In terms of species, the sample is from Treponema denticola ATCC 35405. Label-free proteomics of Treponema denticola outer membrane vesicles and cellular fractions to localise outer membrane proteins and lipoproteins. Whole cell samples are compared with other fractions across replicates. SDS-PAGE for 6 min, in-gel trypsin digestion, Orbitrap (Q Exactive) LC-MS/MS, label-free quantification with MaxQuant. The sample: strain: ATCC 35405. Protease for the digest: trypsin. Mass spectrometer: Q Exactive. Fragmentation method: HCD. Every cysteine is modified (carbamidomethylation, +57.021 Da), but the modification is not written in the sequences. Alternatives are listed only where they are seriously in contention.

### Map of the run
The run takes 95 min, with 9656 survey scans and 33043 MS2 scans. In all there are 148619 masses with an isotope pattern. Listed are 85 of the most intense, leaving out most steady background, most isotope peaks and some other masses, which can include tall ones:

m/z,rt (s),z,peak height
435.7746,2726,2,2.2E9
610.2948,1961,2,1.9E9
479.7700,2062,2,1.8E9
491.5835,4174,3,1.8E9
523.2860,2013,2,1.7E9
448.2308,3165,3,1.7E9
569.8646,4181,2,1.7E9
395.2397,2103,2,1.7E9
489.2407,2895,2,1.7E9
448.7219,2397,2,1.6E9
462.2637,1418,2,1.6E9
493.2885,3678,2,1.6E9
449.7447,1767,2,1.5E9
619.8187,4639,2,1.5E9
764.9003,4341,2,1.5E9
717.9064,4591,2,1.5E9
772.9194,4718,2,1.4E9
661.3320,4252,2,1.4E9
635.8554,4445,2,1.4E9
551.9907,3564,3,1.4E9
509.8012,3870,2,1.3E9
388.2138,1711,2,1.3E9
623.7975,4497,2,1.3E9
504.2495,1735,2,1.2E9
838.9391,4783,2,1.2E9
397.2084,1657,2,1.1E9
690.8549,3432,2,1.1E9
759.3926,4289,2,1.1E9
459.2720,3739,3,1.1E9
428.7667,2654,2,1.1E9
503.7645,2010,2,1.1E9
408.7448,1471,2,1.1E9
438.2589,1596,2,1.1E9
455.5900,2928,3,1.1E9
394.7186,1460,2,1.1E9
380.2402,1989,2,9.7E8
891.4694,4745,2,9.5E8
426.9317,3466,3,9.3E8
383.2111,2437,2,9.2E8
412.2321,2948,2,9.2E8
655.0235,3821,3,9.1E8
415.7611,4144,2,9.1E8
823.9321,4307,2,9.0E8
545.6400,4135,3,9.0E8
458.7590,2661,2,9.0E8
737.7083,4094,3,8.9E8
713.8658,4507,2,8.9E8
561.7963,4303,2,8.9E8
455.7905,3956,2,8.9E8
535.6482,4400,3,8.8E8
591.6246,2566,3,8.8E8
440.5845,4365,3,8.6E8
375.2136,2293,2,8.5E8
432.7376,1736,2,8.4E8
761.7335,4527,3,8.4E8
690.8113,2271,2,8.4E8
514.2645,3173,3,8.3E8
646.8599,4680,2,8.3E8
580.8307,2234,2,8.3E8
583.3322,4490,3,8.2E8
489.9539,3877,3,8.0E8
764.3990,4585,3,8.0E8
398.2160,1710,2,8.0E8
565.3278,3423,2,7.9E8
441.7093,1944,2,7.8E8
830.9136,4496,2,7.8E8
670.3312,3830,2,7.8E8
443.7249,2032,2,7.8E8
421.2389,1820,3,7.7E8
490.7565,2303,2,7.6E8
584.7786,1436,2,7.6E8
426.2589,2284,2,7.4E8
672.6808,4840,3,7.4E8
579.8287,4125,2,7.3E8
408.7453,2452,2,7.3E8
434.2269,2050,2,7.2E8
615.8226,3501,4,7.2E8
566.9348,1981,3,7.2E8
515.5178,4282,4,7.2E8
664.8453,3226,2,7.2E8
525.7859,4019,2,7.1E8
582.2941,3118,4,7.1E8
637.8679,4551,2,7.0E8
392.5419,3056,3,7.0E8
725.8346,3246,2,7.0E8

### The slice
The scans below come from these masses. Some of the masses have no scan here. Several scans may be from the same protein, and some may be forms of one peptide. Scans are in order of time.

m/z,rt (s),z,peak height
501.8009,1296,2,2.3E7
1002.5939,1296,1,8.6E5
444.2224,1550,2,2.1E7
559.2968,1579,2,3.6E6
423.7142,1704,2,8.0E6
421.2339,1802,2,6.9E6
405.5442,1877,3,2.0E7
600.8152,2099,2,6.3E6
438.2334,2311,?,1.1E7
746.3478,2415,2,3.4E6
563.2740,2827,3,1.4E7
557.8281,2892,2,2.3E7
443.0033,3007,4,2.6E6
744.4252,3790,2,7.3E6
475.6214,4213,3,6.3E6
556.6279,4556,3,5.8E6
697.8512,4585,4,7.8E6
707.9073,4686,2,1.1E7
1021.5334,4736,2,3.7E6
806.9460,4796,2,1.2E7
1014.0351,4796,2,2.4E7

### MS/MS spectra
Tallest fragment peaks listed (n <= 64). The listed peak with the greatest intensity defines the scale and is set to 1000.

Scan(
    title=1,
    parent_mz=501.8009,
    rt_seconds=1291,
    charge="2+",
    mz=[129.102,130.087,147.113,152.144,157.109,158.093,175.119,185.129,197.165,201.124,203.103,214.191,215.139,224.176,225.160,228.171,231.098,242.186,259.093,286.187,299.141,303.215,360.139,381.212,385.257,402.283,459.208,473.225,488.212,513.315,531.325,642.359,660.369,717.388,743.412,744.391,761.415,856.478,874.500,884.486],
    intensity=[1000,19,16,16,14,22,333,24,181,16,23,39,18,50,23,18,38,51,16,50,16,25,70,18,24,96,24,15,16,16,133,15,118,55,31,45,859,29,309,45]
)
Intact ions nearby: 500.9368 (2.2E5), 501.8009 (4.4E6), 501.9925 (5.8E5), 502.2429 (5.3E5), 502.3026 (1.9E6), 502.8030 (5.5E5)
What it could be:
- KITEEVKR 0.99
Source protein: Hydro-lyase, tartrate/fumarate family, alpha subunit (TDE_1520, Q73MI8)
Peak labels:
157.109 y1-H2O
158.093 y1-NH3
175.119 y1
203.103 internal-TE-CO
214.191 a2
215.139 internal-IT
224.176 b2-H2O
225.160 b2-NH3
228.171 internal-VK
231.098 internal-TE
242.186 b2
259.093 internal-EE
286.187 y2-NH3
303.215 y2
360.139 internal-TEE
381.212 y6(2+)
385.257 y3-NH3
402.283 y3
459.208 internal-TEEV
473.225 internal-ITEE
513.315 y4-H2O
531.325 y4
642.359 y5-H2O
660.369 y5
743.412 y6-H2O
744.391 y6-NH3
761.415 y6
874.500 y7

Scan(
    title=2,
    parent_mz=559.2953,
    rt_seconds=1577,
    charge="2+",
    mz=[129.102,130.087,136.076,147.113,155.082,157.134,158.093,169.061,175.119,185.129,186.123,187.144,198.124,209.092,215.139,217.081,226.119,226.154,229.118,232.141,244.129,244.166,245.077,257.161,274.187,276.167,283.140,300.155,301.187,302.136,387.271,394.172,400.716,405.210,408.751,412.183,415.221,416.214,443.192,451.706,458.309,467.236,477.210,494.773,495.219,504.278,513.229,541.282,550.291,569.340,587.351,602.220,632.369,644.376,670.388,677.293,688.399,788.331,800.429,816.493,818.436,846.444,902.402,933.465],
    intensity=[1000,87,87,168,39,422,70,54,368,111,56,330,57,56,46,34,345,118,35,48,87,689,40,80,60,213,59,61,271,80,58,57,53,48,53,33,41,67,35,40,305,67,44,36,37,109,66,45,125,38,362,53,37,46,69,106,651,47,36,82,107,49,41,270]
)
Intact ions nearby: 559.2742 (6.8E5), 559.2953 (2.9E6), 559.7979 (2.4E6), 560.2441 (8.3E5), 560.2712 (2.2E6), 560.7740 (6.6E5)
What it could be:
- EGDKTEALVR 0.99
Source protein: ATP-dependent RNA helicase, DEAD/DEAH box family (TDE_2109, Q73KV8)
Peak labels:
158.093 y1-NH3
169.061 b2-H2O
175.119 y1
257.161 y2-NH3
274.187 y2
302.136 internal-TEA
387.271 y3
408.751 y7(2+)
412.183 b4-H2O
415.221 internal-TEAL
458.309 y4
494.773 y9(2+)
513.229 b5-H2O
550.291 parent-H2O(2+)
569.340 y5-H2O
587.351 y5
670.388 y6-H2O
688.399 y6
816.493 y7

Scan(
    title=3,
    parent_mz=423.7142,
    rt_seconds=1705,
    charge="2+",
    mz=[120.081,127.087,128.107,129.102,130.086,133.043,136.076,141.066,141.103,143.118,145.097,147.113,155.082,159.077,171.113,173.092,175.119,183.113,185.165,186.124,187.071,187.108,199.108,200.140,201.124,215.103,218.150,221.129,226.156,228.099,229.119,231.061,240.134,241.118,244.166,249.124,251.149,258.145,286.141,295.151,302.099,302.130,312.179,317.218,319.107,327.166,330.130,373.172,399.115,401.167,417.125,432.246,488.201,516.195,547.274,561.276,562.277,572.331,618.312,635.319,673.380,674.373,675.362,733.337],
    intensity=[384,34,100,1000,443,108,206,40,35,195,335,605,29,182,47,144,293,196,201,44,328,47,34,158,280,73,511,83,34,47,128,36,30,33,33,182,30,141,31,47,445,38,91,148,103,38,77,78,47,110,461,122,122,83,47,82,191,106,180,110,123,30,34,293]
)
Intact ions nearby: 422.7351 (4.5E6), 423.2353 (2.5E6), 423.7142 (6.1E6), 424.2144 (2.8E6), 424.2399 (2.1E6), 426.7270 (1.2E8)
What it could be:
- IDADDVAK 0.99
Source protein: ATP-dependent RNA helicase, DEAD/DEAH box family (TDE_2109, Q73KV8)
Peak labels:
129.102 y1-H2O
130.086 y1-NH3
147.113 y1
200.140 y2-H2O
201.124 a2
218.150 y2
229.119 b2
286.141 internal-DVA
302.099 internal-DAD
317.218 y3
330.130 internal-DDV
401.167 internal-ADDV
417.125 internal-DADD
432.246 y4
547.274 y5
618.312 y6
733.337 y7

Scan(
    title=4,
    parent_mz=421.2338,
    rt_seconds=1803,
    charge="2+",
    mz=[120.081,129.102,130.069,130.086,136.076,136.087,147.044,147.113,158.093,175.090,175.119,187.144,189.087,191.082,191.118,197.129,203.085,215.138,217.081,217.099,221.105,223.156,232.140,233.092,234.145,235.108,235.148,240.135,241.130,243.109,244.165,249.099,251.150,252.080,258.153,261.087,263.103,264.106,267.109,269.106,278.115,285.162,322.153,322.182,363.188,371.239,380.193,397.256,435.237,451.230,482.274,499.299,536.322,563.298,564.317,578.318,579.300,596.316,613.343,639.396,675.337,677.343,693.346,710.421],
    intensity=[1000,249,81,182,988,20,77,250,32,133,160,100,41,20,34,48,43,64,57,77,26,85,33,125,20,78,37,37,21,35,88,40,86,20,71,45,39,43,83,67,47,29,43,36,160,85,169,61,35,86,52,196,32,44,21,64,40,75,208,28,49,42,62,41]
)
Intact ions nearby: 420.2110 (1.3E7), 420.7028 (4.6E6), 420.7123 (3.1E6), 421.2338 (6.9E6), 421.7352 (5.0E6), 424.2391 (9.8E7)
What it could be:
- MHIVE[+14.0157]AK 0.35
Source protein: Hydro-lyase, tartrate/fumarate family, alpha subunit (TDE_1520, Q73MI8), if the peptide is right
Peak labels:
129.102 y1-H2O
130.086 y1-NH3
147.113 y1
241.130 b4(2+)
269.106 b2
677.343 b6-H2O
710.421 y6

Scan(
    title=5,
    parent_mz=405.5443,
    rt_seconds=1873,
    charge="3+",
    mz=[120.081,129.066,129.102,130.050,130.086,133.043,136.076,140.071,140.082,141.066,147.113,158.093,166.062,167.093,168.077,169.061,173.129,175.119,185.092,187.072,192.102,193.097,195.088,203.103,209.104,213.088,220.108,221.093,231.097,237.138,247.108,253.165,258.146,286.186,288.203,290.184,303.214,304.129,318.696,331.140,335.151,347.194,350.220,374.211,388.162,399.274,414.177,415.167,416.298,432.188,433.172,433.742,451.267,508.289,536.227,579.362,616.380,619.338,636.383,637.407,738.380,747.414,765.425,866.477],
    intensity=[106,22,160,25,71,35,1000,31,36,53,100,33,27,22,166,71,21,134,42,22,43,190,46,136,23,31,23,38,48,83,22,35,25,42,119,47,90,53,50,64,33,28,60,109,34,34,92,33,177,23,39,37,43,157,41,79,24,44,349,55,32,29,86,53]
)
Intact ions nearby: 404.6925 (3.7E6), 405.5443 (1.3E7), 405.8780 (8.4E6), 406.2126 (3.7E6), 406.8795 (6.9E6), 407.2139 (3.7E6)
What it could be:
- QGYTEGYLRK 0.99
Source protein: Hydro-lyase, tartrate/fumarate family, alpha subunit (TDE_1520, Q73MI8)
Peak labels:
129.102 y1-H2O
130.086 y1-NH3
136.076 imm(Y)
147.113 y1
158.093 a2
168.077 b2-H2O
169.061 b2-NH3
187.072 internal-EG
193.097 internal-GY-CO
203.103 internal-TE-CO
213.088 internal-TE-H2O
221.093 internal-GY
231.097 internal-TE
286.186 y2-NH3
290.184 y4(2+)
303.214 y2
318.696 y5(2+)
331.140 b3-H2O
374.211 y6-H2O(2+)
399.274 y3-NH3
416.298 y3
432.188 b4-H2O
433.172 b4-NH3
433.742 y7(2+)
579.362 y4
636.383 y5
747.414 y6-H2O
765.425 y6
866.477 y7

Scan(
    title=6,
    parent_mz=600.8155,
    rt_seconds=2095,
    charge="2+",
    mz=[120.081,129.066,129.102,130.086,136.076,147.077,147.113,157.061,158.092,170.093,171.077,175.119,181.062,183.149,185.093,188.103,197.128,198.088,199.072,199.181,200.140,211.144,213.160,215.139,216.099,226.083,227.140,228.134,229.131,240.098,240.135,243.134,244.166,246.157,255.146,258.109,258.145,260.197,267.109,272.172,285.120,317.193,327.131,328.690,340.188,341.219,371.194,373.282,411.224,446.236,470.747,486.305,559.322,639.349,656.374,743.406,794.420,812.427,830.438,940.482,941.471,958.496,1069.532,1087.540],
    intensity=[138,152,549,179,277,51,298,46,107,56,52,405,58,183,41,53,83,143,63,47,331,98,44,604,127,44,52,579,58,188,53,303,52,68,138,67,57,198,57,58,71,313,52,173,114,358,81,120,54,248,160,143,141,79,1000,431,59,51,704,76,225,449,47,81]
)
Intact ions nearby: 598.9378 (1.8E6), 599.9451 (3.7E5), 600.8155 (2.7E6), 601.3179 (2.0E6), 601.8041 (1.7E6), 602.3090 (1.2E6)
What it could be:
- LEQSSPIEAAR 0.99
Source protein: Gliding motility protein (TDE_0253, Q73R39)
Peak labels:
158.092 y1-NH3
175.119 y1
183.149 internal-PI-CO
185.093 internal-SP
188.103 internal-QS-CO
198.088 internal-QS-H2O
211.144 internal-PI
215.139 a2
216.099 internal-QS
229.131 y2-NH3
240.098 internal-EQ-H2O
243.134 b2
246.157 y2
258.109 internal-EQ
317.193 y3
328.690 y6(2+)
340.188 internal-PIE
371.194 b3
411.224 internal-PIEA
446.236 y4
470.747 y9-H2O(2+)
559.322 y5
639.349 y6-NH3
656.374 y6
743.406 y7
812.427 y8-H2O
830.438 y8
940.482 y9-H2O
941.471 y9-NH3
958.496 y9
1069.532 y10-H2O
1087.540 y10

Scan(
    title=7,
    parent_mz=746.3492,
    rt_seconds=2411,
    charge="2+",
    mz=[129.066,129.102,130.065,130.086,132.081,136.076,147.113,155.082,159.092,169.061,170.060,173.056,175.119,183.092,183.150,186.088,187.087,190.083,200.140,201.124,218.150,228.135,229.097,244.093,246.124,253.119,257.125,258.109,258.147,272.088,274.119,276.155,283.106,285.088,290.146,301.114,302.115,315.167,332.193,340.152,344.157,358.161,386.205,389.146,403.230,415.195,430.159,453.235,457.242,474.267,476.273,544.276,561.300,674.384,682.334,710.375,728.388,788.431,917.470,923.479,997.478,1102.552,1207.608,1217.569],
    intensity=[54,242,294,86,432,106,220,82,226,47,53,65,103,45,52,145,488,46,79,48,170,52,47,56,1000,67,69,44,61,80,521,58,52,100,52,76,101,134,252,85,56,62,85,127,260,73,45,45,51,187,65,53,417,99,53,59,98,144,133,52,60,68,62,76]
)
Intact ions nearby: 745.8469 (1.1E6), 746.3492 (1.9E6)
What it could be:
- SWDGQENISAANAK at M+1 0.99
Source protein: Gliding motility protein (TDE_0253, Q73R39)
Peak labels:
129.102 y1-H2O
130.086 y1-NH3
147.113 y1
159.092 imm(W)
173.056 internal-DG
186.088 internal-GQ
200.140 y2-H2O
201.124 y2-NH3
218.150 y2
228.135 internal-NI
244.093 internal-EN
246.124 a2
257.125 internal-AAN
258.109 internal-QE
274.119 b2
301.114 internal-DGQ
302.115 internal-WD
315.167 y3-NH3
332.193 y3
344.157 internal-SAAN
386.205 y4-NH3
389.146 b3
403.230 y4
430.159 internal-DGQE
457.242 y5-NH3
474.267 y5
544.276 y6-NH3
561.300 y6
674.384 y7
788.431 y8
917.470 y9
1102.552 y11
1217.569 y12

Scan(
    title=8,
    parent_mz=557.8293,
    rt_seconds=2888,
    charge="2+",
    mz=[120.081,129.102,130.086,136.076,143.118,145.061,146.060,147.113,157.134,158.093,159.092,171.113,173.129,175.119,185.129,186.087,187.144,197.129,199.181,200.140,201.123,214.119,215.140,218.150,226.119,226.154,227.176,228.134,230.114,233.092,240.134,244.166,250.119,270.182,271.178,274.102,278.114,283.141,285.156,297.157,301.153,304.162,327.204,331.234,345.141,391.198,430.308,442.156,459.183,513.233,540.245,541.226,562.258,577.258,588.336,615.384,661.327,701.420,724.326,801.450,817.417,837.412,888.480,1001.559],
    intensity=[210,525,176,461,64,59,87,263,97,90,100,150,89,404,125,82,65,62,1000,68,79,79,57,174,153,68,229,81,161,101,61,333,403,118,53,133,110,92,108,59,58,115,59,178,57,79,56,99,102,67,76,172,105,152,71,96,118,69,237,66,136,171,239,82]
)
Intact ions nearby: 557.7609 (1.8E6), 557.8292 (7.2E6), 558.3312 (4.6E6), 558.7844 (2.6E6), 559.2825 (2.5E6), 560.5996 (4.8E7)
What it could be:
- LLSGEANVIAK 0.99
Source protein: ATP-dependent RNA helicase, DEAD/DEAH box family (TDE_2109, Q73KV8)
Peak labels:
129.102 y1-H2O
130.086 y1-NH3
147.113 y1
199.181 a2
200.140 y2-H2O
201.123 y2-NH3
218.150 y2
227.176 b2
274.102 internal-SGE
285.156 internal-ANV
327.204 internal-NVI
331.234 y3
345.141 internal-SGEA
430.308 y4
615.384 y6
801.450 y8
888.480 y9
1001.559 y10

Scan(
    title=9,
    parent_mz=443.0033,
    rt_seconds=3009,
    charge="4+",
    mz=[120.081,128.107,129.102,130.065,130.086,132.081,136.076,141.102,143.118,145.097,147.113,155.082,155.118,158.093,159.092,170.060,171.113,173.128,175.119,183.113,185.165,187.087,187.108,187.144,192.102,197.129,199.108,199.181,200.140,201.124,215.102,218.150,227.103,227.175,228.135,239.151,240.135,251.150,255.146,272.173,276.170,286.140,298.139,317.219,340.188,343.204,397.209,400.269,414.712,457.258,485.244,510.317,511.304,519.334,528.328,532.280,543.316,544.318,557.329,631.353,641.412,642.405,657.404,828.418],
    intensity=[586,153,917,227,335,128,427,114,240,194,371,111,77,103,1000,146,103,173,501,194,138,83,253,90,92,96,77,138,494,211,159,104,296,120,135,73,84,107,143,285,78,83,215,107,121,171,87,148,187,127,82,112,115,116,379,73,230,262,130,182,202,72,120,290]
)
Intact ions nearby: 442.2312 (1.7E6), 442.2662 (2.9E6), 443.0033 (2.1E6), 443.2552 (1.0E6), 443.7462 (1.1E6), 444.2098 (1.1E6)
What it could be:
- RKEEGLDLWIQKPR at M+1 0.90
Source protein: Gliding motility protein (TDE_0253, Q73R39)
Peak labels:
158.093 y1-NH3
159.092 imm(W)
175.119 y1
255.146 y2-NH3
272.173 y2
286.140 internal-GLD
400.269 y3
414.712 b7(2+)
510.317 y4-H2O
511.304 y4-NH3
528.328 y4
641.412 y5
828.418 b7

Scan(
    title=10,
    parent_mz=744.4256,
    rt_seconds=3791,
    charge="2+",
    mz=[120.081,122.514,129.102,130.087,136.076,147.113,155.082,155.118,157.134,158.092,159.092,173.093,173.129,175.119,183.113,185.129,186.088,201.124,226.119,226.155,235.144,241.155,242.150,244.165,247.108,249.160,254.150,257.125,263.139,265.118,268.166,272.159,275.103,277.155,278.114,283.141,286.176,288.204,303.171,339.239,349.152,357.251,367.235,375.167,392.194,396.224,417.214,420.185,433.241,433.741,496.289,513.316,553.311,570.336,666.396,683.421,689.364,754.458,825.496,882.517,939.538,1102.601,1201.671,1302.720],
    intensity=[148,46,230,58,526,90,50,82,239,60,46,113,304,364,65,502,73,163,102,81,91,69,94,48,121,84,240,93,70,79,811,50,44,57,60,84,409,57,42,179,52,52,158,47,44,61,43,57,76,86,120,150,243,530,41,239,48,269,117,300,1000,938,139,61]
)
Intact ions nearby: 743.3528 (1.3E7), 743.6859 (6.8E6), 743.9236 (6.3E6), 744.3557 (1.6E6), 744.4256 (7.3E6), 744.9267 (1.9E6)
What it could be:
- IATVYGGAAIGPQLR at M+1 0.99
Source protein: ATP-dependent RNA helicase, DEAD/DEAH box family (TDE_2109, Q73KV8)
Peak labels:
136.076 imm(Y)
155.082 internal-GP
157.134 a2
158.092 y1-NH3
173.093 internal-AT
173.129 internal-TV-CO
175.119 y1
183.113 internal-TV-H2O
185.129 b2
186.088 internal-GGA
201.124 internal-TV
226.119 internal-PQ
235.144 internal-VY-CO
242.150 internal-QL
254.150 internal-ATV-H2O
257.125 internal-GGAA
263.139 internal-VY
268.166 b3-H2O
272.159 internal-ATV
278.114 internal-YGG
283.141 internal-GPQ
286.176 b3
288.204 y2
349.152 internal-YGGA
367.235 b4-H2O
396.224 internal-IGPQ
496.289 y4-NH3
513.316 y4
553.311 y5-NH3
570.336 y5
666.396 y6-NH3
683.421 y6
754.458 y7
825.496 y8
882.517 y9
939.538 y10
1102.601 y11
1201.671 y12
1302.720 y13

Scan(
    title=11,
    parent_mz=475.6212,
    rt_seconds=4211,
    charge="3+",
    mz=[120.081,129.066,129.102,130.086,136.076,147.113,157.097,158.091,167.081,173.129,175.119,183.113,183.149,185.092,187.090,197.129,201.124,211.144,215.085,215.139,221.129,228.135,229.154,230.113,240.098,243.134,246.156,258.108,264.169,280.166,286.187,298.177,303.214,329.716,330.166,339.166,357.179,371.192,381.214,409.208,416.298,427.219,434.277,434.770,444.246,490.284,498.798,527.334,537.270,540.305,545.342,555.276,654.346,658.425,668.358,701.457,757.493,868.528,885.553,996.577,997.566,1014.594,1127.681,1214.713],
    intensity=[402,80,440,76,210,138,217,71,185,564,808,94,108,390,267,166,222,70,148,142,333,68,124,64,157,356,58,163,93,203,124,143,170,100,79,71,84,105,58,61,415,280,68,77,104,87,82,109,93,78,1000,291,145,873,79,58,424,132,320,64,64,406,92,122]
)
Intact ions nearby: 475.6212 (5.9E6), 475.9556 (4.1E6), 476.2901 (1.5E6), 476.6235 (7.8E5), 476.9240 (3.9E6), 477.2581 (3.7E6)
What it could be:
- IPSIEQVIEIKR 0.99
Source protein: ATP-dependent RNA helicase, DEAD/DEAH box family (TDE_2109, Q73KV8)
Peak labels:
157.097 internal-PS-CO
158.091 y1-NH3
167.081 internal-PS-H2O
173.129 internal-SI-CO
175.119 y1
183.113 internal-SI-H2O
183.149 a2
185.092 internal-PS
201.124 internal-SI
211.144 b2
215.139 internal-IE-CO
228.135 internal-QV
230.113 internal-EQ-CO
240.098 internal-EQ-H2O
243.134 internal-IE
258.108 internal-EQ
264.169 y4-H2O(2+)
280.166 b3-H2O
286.187 y2-NH3
298.177 b3
303.214 y2
329.716 y5(2+)
330.166 internal-SIE
339.166 internal-EQV-H2O
357.179 internal-EQV
371.192 internal-IEQ
416.298 y3
427.219 internal-PSIE
434.277 y7-H2O(2+)
434.770 y7-NH3(2+)
498.798 y8-H2O(2+)
527.334 y4-H2O
540.305 b5
545.342 y4
555.276 internal-PSIEQ
654.346 internal-PSIEQV
658.425 y5
668.358 b6
757.493 y6
868.528 y7-NH3
885.553 y7
996.577 y8-H2O
997.566 y8-NH3
1014.594 y8
1127.681 y9
1214.713 y10

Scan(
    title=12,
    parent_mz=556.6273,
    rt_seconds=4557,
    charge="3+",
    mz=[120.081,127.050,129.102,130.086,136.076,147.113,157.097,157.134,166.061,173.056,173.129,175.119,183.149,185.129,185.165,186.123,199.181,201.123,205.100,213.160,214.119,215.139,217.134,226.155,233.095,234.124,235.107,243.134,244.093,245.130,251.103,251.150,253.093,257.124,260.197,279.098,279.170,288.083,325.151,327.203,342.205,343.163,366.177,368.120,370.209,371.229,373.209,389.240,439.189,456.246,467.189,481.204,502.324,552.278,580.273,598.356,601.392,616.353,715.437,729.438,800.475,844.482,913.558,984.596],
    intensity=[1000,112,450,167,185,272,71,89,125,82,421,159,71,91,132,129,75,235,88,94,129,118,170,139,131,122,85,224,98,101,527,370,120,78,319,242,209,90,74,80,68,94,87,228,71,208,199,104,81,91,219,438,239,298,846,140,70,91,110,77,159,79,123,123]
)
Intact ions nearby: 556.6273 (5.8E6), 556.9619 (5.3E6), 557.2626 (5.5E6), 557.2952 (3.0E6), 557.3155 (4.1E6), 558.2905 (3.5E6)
What it could be:
- IHDDVPFENVLELK 0.99
Source protein: Gliding motility protein (TDE_0253, Q73R39)
Peak labels:
120.081 imm(F)
129.102 y1-H2O
130.086 y1-NH3
147.113 y1
251.150 b2
260.197 y2
325.151 internal-ENV-H2O
327.203 internal-NVL
342.205 internal-VLE
343.163 internal-ENV
366.177 b3
368.120 internal-HDD
371.229 y3-H2O
389.240 y3
456.246 internal-ENVL
467.189 internal-HDDV
481.204 b4
502.324 y4
552.278 a5
580.273 b5
601.392 y5
715.437 y6
844.482 y7

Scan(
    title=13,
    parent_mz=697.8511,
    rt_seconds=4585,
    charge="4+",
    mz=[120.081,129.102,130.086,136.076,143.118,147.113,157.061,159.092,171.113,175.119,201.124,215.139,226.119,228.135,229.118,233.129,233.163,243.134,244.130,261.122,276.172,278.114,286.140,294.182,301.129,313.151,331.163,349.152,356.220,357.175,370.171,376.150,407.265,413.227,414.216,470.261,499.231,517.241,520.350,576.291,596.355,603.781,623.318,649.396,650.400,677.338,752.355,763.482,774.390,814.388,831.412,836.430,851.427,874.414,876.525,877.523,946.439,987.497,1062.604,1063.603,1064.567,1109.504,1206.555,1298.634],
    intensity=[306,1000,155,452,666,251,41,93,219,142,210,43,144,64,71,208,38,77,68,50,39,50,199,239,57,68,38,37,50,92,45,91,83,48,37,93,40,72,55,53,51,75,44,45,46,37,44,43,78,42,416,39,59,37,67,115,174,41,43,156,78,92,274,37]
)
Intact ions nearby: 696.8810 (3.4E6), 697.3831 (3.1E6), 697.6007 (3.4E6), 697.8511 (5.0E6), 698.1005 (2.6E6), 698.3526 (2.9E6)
What it could be:
- GIDIEGISHVVNYAIPYDGPTYTHR at M+1 0.90
Source protein: ATP-dependent RNA helicase, DEAD/DEAH box family (TDE_2109, Q73KV8)
Peak labels:
136.076 imm(Y)
143.118 a2
171.113 b2
175.119 y1
286.140 b3
349.152 internal-NYA
376.150 internal-PYD
413.227 y3
576.291 y4
603.781 y10(2+)
677.338 y5
774.390 y6
814.388 y7-NH3
831.412 y7
946.439 y8
1109.504 y9
1206.555 y10
1298.634 b24-NH3(2+)

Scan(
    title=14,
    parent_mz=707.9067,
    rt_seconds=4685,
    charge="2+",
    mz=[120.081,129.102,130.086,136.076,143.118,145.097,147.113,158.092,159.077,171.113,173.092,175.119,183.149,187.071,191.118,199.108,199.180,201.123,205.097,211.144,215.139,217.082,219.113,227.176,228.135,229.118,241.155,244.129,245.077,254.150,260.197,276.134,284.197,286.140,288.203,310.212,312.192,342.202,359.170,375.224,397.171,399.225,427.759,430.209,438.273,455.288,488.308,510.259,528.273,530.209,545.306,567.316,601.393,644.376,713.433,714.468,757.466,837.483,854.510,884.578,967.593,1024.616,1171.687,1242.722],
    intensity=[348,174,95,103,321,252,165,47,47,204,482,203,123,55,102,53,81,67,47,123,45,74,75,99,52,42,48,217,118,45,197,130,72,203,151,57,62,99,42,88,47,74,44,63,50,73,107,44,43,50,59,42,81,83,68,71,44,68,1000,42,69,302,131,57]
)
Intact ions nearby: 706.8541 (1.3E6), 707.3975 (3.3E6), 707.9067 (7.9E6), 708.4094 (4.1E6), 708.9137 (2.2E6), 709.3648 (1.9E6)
What it could be:
- TAAFGLPLVQELR 0.99
Source protein: ATP-dependent RNA helicase, DEAD/DEAH box family (TDE_2109, Q73KV8)
Peak labels:
120.081 imm(F)
143.118 internal-GL-CO
145.097 a2
158.092 y1-NH3
171.113 internal-GL
173.092 b2
175.119 y1
183.149 internal-LP-CO
191.118 internal-AF-CO
205.097 internal-FG
211.144 internal-LP
219.113 internal-AF
228.135 internal-VQ
244.129 b3
276.134 internal-AFG
288.203 y2
310.212 internal-PLV
427.759 y7(2+)
430.209 b5-H2O
438.273 internal-PLVQ
528.273 y4-NH3
545.306 y4
567.316 internal-PLVQE
644.376 y5
837.483 y7-NH3
854.510 y7
967.593 y8
1024.616 y9
1171.687 y10
1242.722 y11

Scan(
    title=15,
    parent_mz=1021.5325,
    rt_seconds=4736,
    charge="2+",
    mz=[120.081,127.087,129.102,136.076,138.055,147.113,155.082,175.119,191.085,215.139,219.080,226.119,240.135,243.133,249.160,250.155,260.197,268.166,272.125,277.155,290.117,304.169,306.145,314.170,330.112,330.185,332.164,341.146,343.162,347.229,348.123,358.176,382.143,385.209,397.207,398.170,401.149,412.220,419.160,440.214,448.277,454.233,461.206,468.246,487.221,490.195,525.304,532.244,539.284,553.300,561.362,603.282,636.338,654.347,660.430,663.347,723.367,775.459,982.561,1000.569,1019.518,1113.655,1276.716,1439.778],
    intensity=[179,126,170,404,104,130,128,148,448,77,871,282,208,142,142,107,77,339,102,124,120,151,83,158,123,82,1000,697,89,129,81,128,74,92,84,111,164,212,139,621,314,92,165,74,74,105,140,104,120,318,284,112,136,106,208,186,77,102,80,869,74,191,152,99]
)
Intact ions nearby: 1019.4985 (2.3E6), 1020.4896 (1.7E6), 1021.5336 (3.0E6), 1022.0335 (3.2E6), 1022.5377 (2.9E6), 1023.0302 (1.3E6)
What it could be:
- M[+15.9949]AIEAAYYLPQDVLTSLK 0.99
Source protein: Hydro-lyase, tartrate/fumarate family, alpha subunit (TDE_1520, Q73MI8)
Peak labels:
129.102 y1-H2O
136.076 imm(Y)
147.113 y1
155.082 b2-CH4SO
191.085 a2
215.139 internal-LT
219.080 b2
226.119 internal-PQ
243.133 internal-IE
249.160 internal-YL-CO
260.197 y2
268.166 b3-CH4SO
272.125 internal-EAA
277.155 internal-YL
304.169 a3
306.145 internal-AAY
314.170 internal-AIE
332.164 b3
341.146 internal-PQD
343.162 internal-QDV
347.229 y3
385.209 internal-AIEA
397.207 b4-CH4SO
398.170 internal-AYY
440.214 internal-PQDV
448.277 y4
454.233 internal-LPQD
461.206 b4
468.246 b5-CH4SO
532.244 b5
539.284 b6-CH4SO
553.300 internal-PQDVL
561.362 y5
603.282 b6
654.347 internal-PQDVLT
660.430 y6
775.459 y7
982.561 y9-H2O
1000.569 y9
1113.655 y10
1276.716 y11
1439.778 y12

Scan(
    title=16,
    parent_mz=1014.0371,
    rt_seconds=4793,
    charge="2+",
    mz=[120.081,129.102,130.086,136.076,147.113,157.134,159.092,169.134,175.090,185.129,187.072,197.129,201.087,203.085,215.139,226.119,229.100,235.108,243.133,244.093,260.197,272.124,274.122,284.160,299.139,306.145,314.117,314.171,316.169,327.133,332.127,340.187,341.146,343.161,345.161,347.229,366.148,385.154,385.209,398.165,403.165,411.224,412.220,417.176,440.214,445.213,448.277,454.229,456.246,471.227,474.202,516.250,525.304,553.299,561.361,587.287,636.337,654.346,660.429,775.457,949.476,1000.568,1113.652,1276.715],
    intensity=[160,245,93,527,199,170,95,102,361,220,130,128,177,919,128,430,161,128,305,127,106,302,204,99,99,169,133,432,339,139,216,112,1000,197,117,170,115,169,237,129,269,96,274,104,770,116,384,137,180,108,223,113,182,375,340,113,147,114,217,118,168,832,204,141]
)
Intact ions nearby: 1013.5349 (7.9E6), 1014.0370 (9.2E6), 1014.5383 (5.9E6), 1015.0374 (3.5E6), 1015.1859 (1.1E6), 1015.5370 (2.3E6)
What it could be:
- MAIEAAYYLPQDVLTSLK at M+1 0.99
Source protein: Hydro-lyase, tartrate/fumarate family, alpha subunit (TDE_1520, Q73MI8)
Peak labels:
129.102 y1-H2O
130.086 y1-NH3
136.076 imm(Y)
147.113 y1
175.090 a2
203.085 b2
260.197 y2
272.124 internal-EAA
306.145 internal-AAY
314.171 internal-AIE
316.169 b3
341.146 internal-PQD
343.161 internal-QDV
347.229 y3
385.209 internal-AIEA
440.214 internal-PQDV
445.213 b4
448.277 y4
454.229 internal-LPQD
456.246 internal-QDVL
516.250 b5
553.299 internal-PQDVL
561.361 y5
587.287 b6
654.346 internal-PQDVLT
660.429 y6
775.457 y7
1000.568 y9
1113.652 y10
1276.715 y11

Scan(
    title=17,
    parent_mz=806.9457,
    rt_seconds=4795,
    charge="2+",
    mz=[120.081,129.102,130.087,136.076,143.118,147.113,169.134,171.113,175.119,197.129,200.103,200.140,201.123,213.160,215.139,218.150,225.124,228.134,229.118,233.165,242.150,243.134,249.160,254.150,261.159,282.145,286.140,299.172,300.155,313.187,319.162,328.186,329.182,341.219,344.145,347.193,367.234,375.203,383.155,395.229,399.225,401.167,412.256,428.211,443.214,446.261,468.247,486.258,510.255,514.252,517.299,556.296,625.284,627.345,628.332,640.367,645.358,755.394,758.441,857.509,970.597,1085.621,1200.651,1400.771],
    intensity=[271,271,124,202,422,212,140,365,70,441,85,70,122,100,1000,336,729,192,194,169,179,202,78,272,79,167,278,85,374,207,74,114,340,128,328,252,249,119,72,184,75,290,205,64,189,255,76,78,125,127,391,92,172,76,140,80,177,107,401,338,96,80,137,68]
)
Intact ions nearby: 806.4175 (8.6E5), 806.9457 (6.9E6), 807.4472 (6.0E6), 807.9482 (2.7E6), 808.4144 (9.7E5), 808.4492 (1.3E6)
What it could be:
- ELGLDDIVLQAVEAK 0.99
Source protein: ATP-dependent RNA helicase, DEAD/DEAH box family (TDE_2109, Q73KV8)
Peak labels:
129.102 y1-H2O
130.087 y1-NH3
143.118 internal-LG-CO
147.113 y1
171.113 internal-LG
200.103 internal-QA
200.140 y2-H2O
201.123 y2-NH3
213.160 internal-IV
215.139 a2
218.150 y2
225.124 b2-H2O
229.118 internal-LD
242.150 internal-LQ
243.134 b2
282.145 b3-H2O
286.140 internal-GLD
299.172 internal-QAV
300.155 b3
313.187 internal-LQA
328.186 internal-DIV
329.182 y3-H2O
341.219 internal-VLQ
344.145 internal-LDD
347.193 y3
395.229 b4-H2O
399.225 internal-LGLD
401.167 internal-GLDD
412.256 internal-VLQA
428.211 internal-QAVE
443.214 internal-DDIV
446.261 y4
510.255 b5-H2O
517.299 y5
625.284 b6-H2O
627.345 y6-H2O
628.332 y6-NH3
645.358 y6
758.441 y7
857.509 y8
970.597 y9
1085.621 y10
1200.651 y11

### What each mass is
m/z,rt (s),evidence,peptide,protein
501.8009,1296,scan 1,KITEEVKR,"Hydro-lyase, tartrate/fumarate family, alpha subunit (Q73MI8)"
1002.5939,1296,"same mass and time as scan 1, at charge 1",KITEEVKR,"Hydro-lyase, tartrate/fumarate family, alpha subunit (Q73MI8)"
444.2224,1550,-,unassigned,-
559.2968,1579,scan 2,EGDKTEALVR,"ATP-dependent RNA helicase, DEAD/DEAH box family (Q73KV8)"
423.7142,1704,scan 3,IDADDVAK,"ATP-dependent RNA helicase, DEAD/DEAH box family (Q73KV8)"
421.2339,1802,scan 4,MHIVE[+14.0157]AK (only a guess),"Hydro-lyase, tartrate/fumarate family, alpha subunit (Q73MI8), if the peptide is right"
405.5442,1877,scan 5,QGYTEGYLRK,"Hydro-lyase, tartrate/fumarate family, alpha subunit (Q73MI8)"
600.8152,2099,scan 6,LEQSSPIEAAR,Gliding motility protein (Q73R39)
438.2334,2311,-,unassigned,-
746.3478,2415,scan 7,SWDGQENISAANAK at M+1,Gliding motility protein (Q73R39)
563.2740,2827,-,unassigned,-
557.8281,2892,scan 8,LLSGEANVIAK,"ATP-dependent RNA helicase, DEAD/DEAH box family (Q73KV8)"
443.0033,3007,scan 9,RKEEGLDLWIQKPR at M+1,Gliding motility protein (Q73R39)
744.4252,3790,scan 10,IATVYGGAAIGPQLR at M+1,"ATP-dependent RNA helicase, DEAD/DEAH box family (Q73KV8)"
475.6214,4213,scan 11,IPSIEQVIEIKR,"ATP-dependent RNA helicase, DEAD/DEAH box family (Q73KV8)"
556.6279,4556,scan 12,IHDDVPFENVLELK,Gliding motility protein (Q73R39)
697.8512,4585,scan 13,GIDIEGISHVVNYAIPYDGPTYTHR at M+1,"ATP-dependent RNA helicase, DEAD/DEAH box family (Q73KV8)"
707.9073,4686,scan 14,TAAFGLPLVQELR,"ATP-dependent RNA helicase, DEAD/DEAH box family (Q73KV8)"
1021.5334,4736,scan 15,M[+15.9949]AIEAAYYLPQDVLTSLK,"Hydro-lyase, tartrate/fumarate family, alpha subunit (Q73MI8)"
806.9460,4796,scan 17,ELGLDDIVLQAVEAK,"ATP-dependent RNA helicase, DEAD/DEAH box family (Q73KV8)"
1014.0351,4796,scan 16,MAIEAAYYLPQDVLTSLK at M+1,"Hydro-lyase, tartrate/fumarate family, alpha subunit (Q73MI8)"

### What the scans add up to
- Scans 1, 5, 15 and 16: 3 peptides of Hydro-lyase, tartrate/fumarate family, alpha subunit (TDE_1520, Q73MI8). These scans cover residues 8-33 and 99-108 of its 281 residues. Scan 4 may belong here too.
- Scans 2, 3, 8, 10, 11, 13, 14 and 17: 8 peptides of ATP-dependent RNA helicase, DEAD/DEAH box family (TDE_2109, Q73KV8). These scans cover residues 7-21, 37-47, 55-67, 103-117, 226-235, 253-260, 305-329 and 370-381 of its 570 residues.
- Scans 6, 7, 9 and 12: 4 peptides of Gliding motility protein (TDE_0253, Q73R39). These scans cover residues 152-165, 367-380, 395-408 and 424-434 of its 497 residues.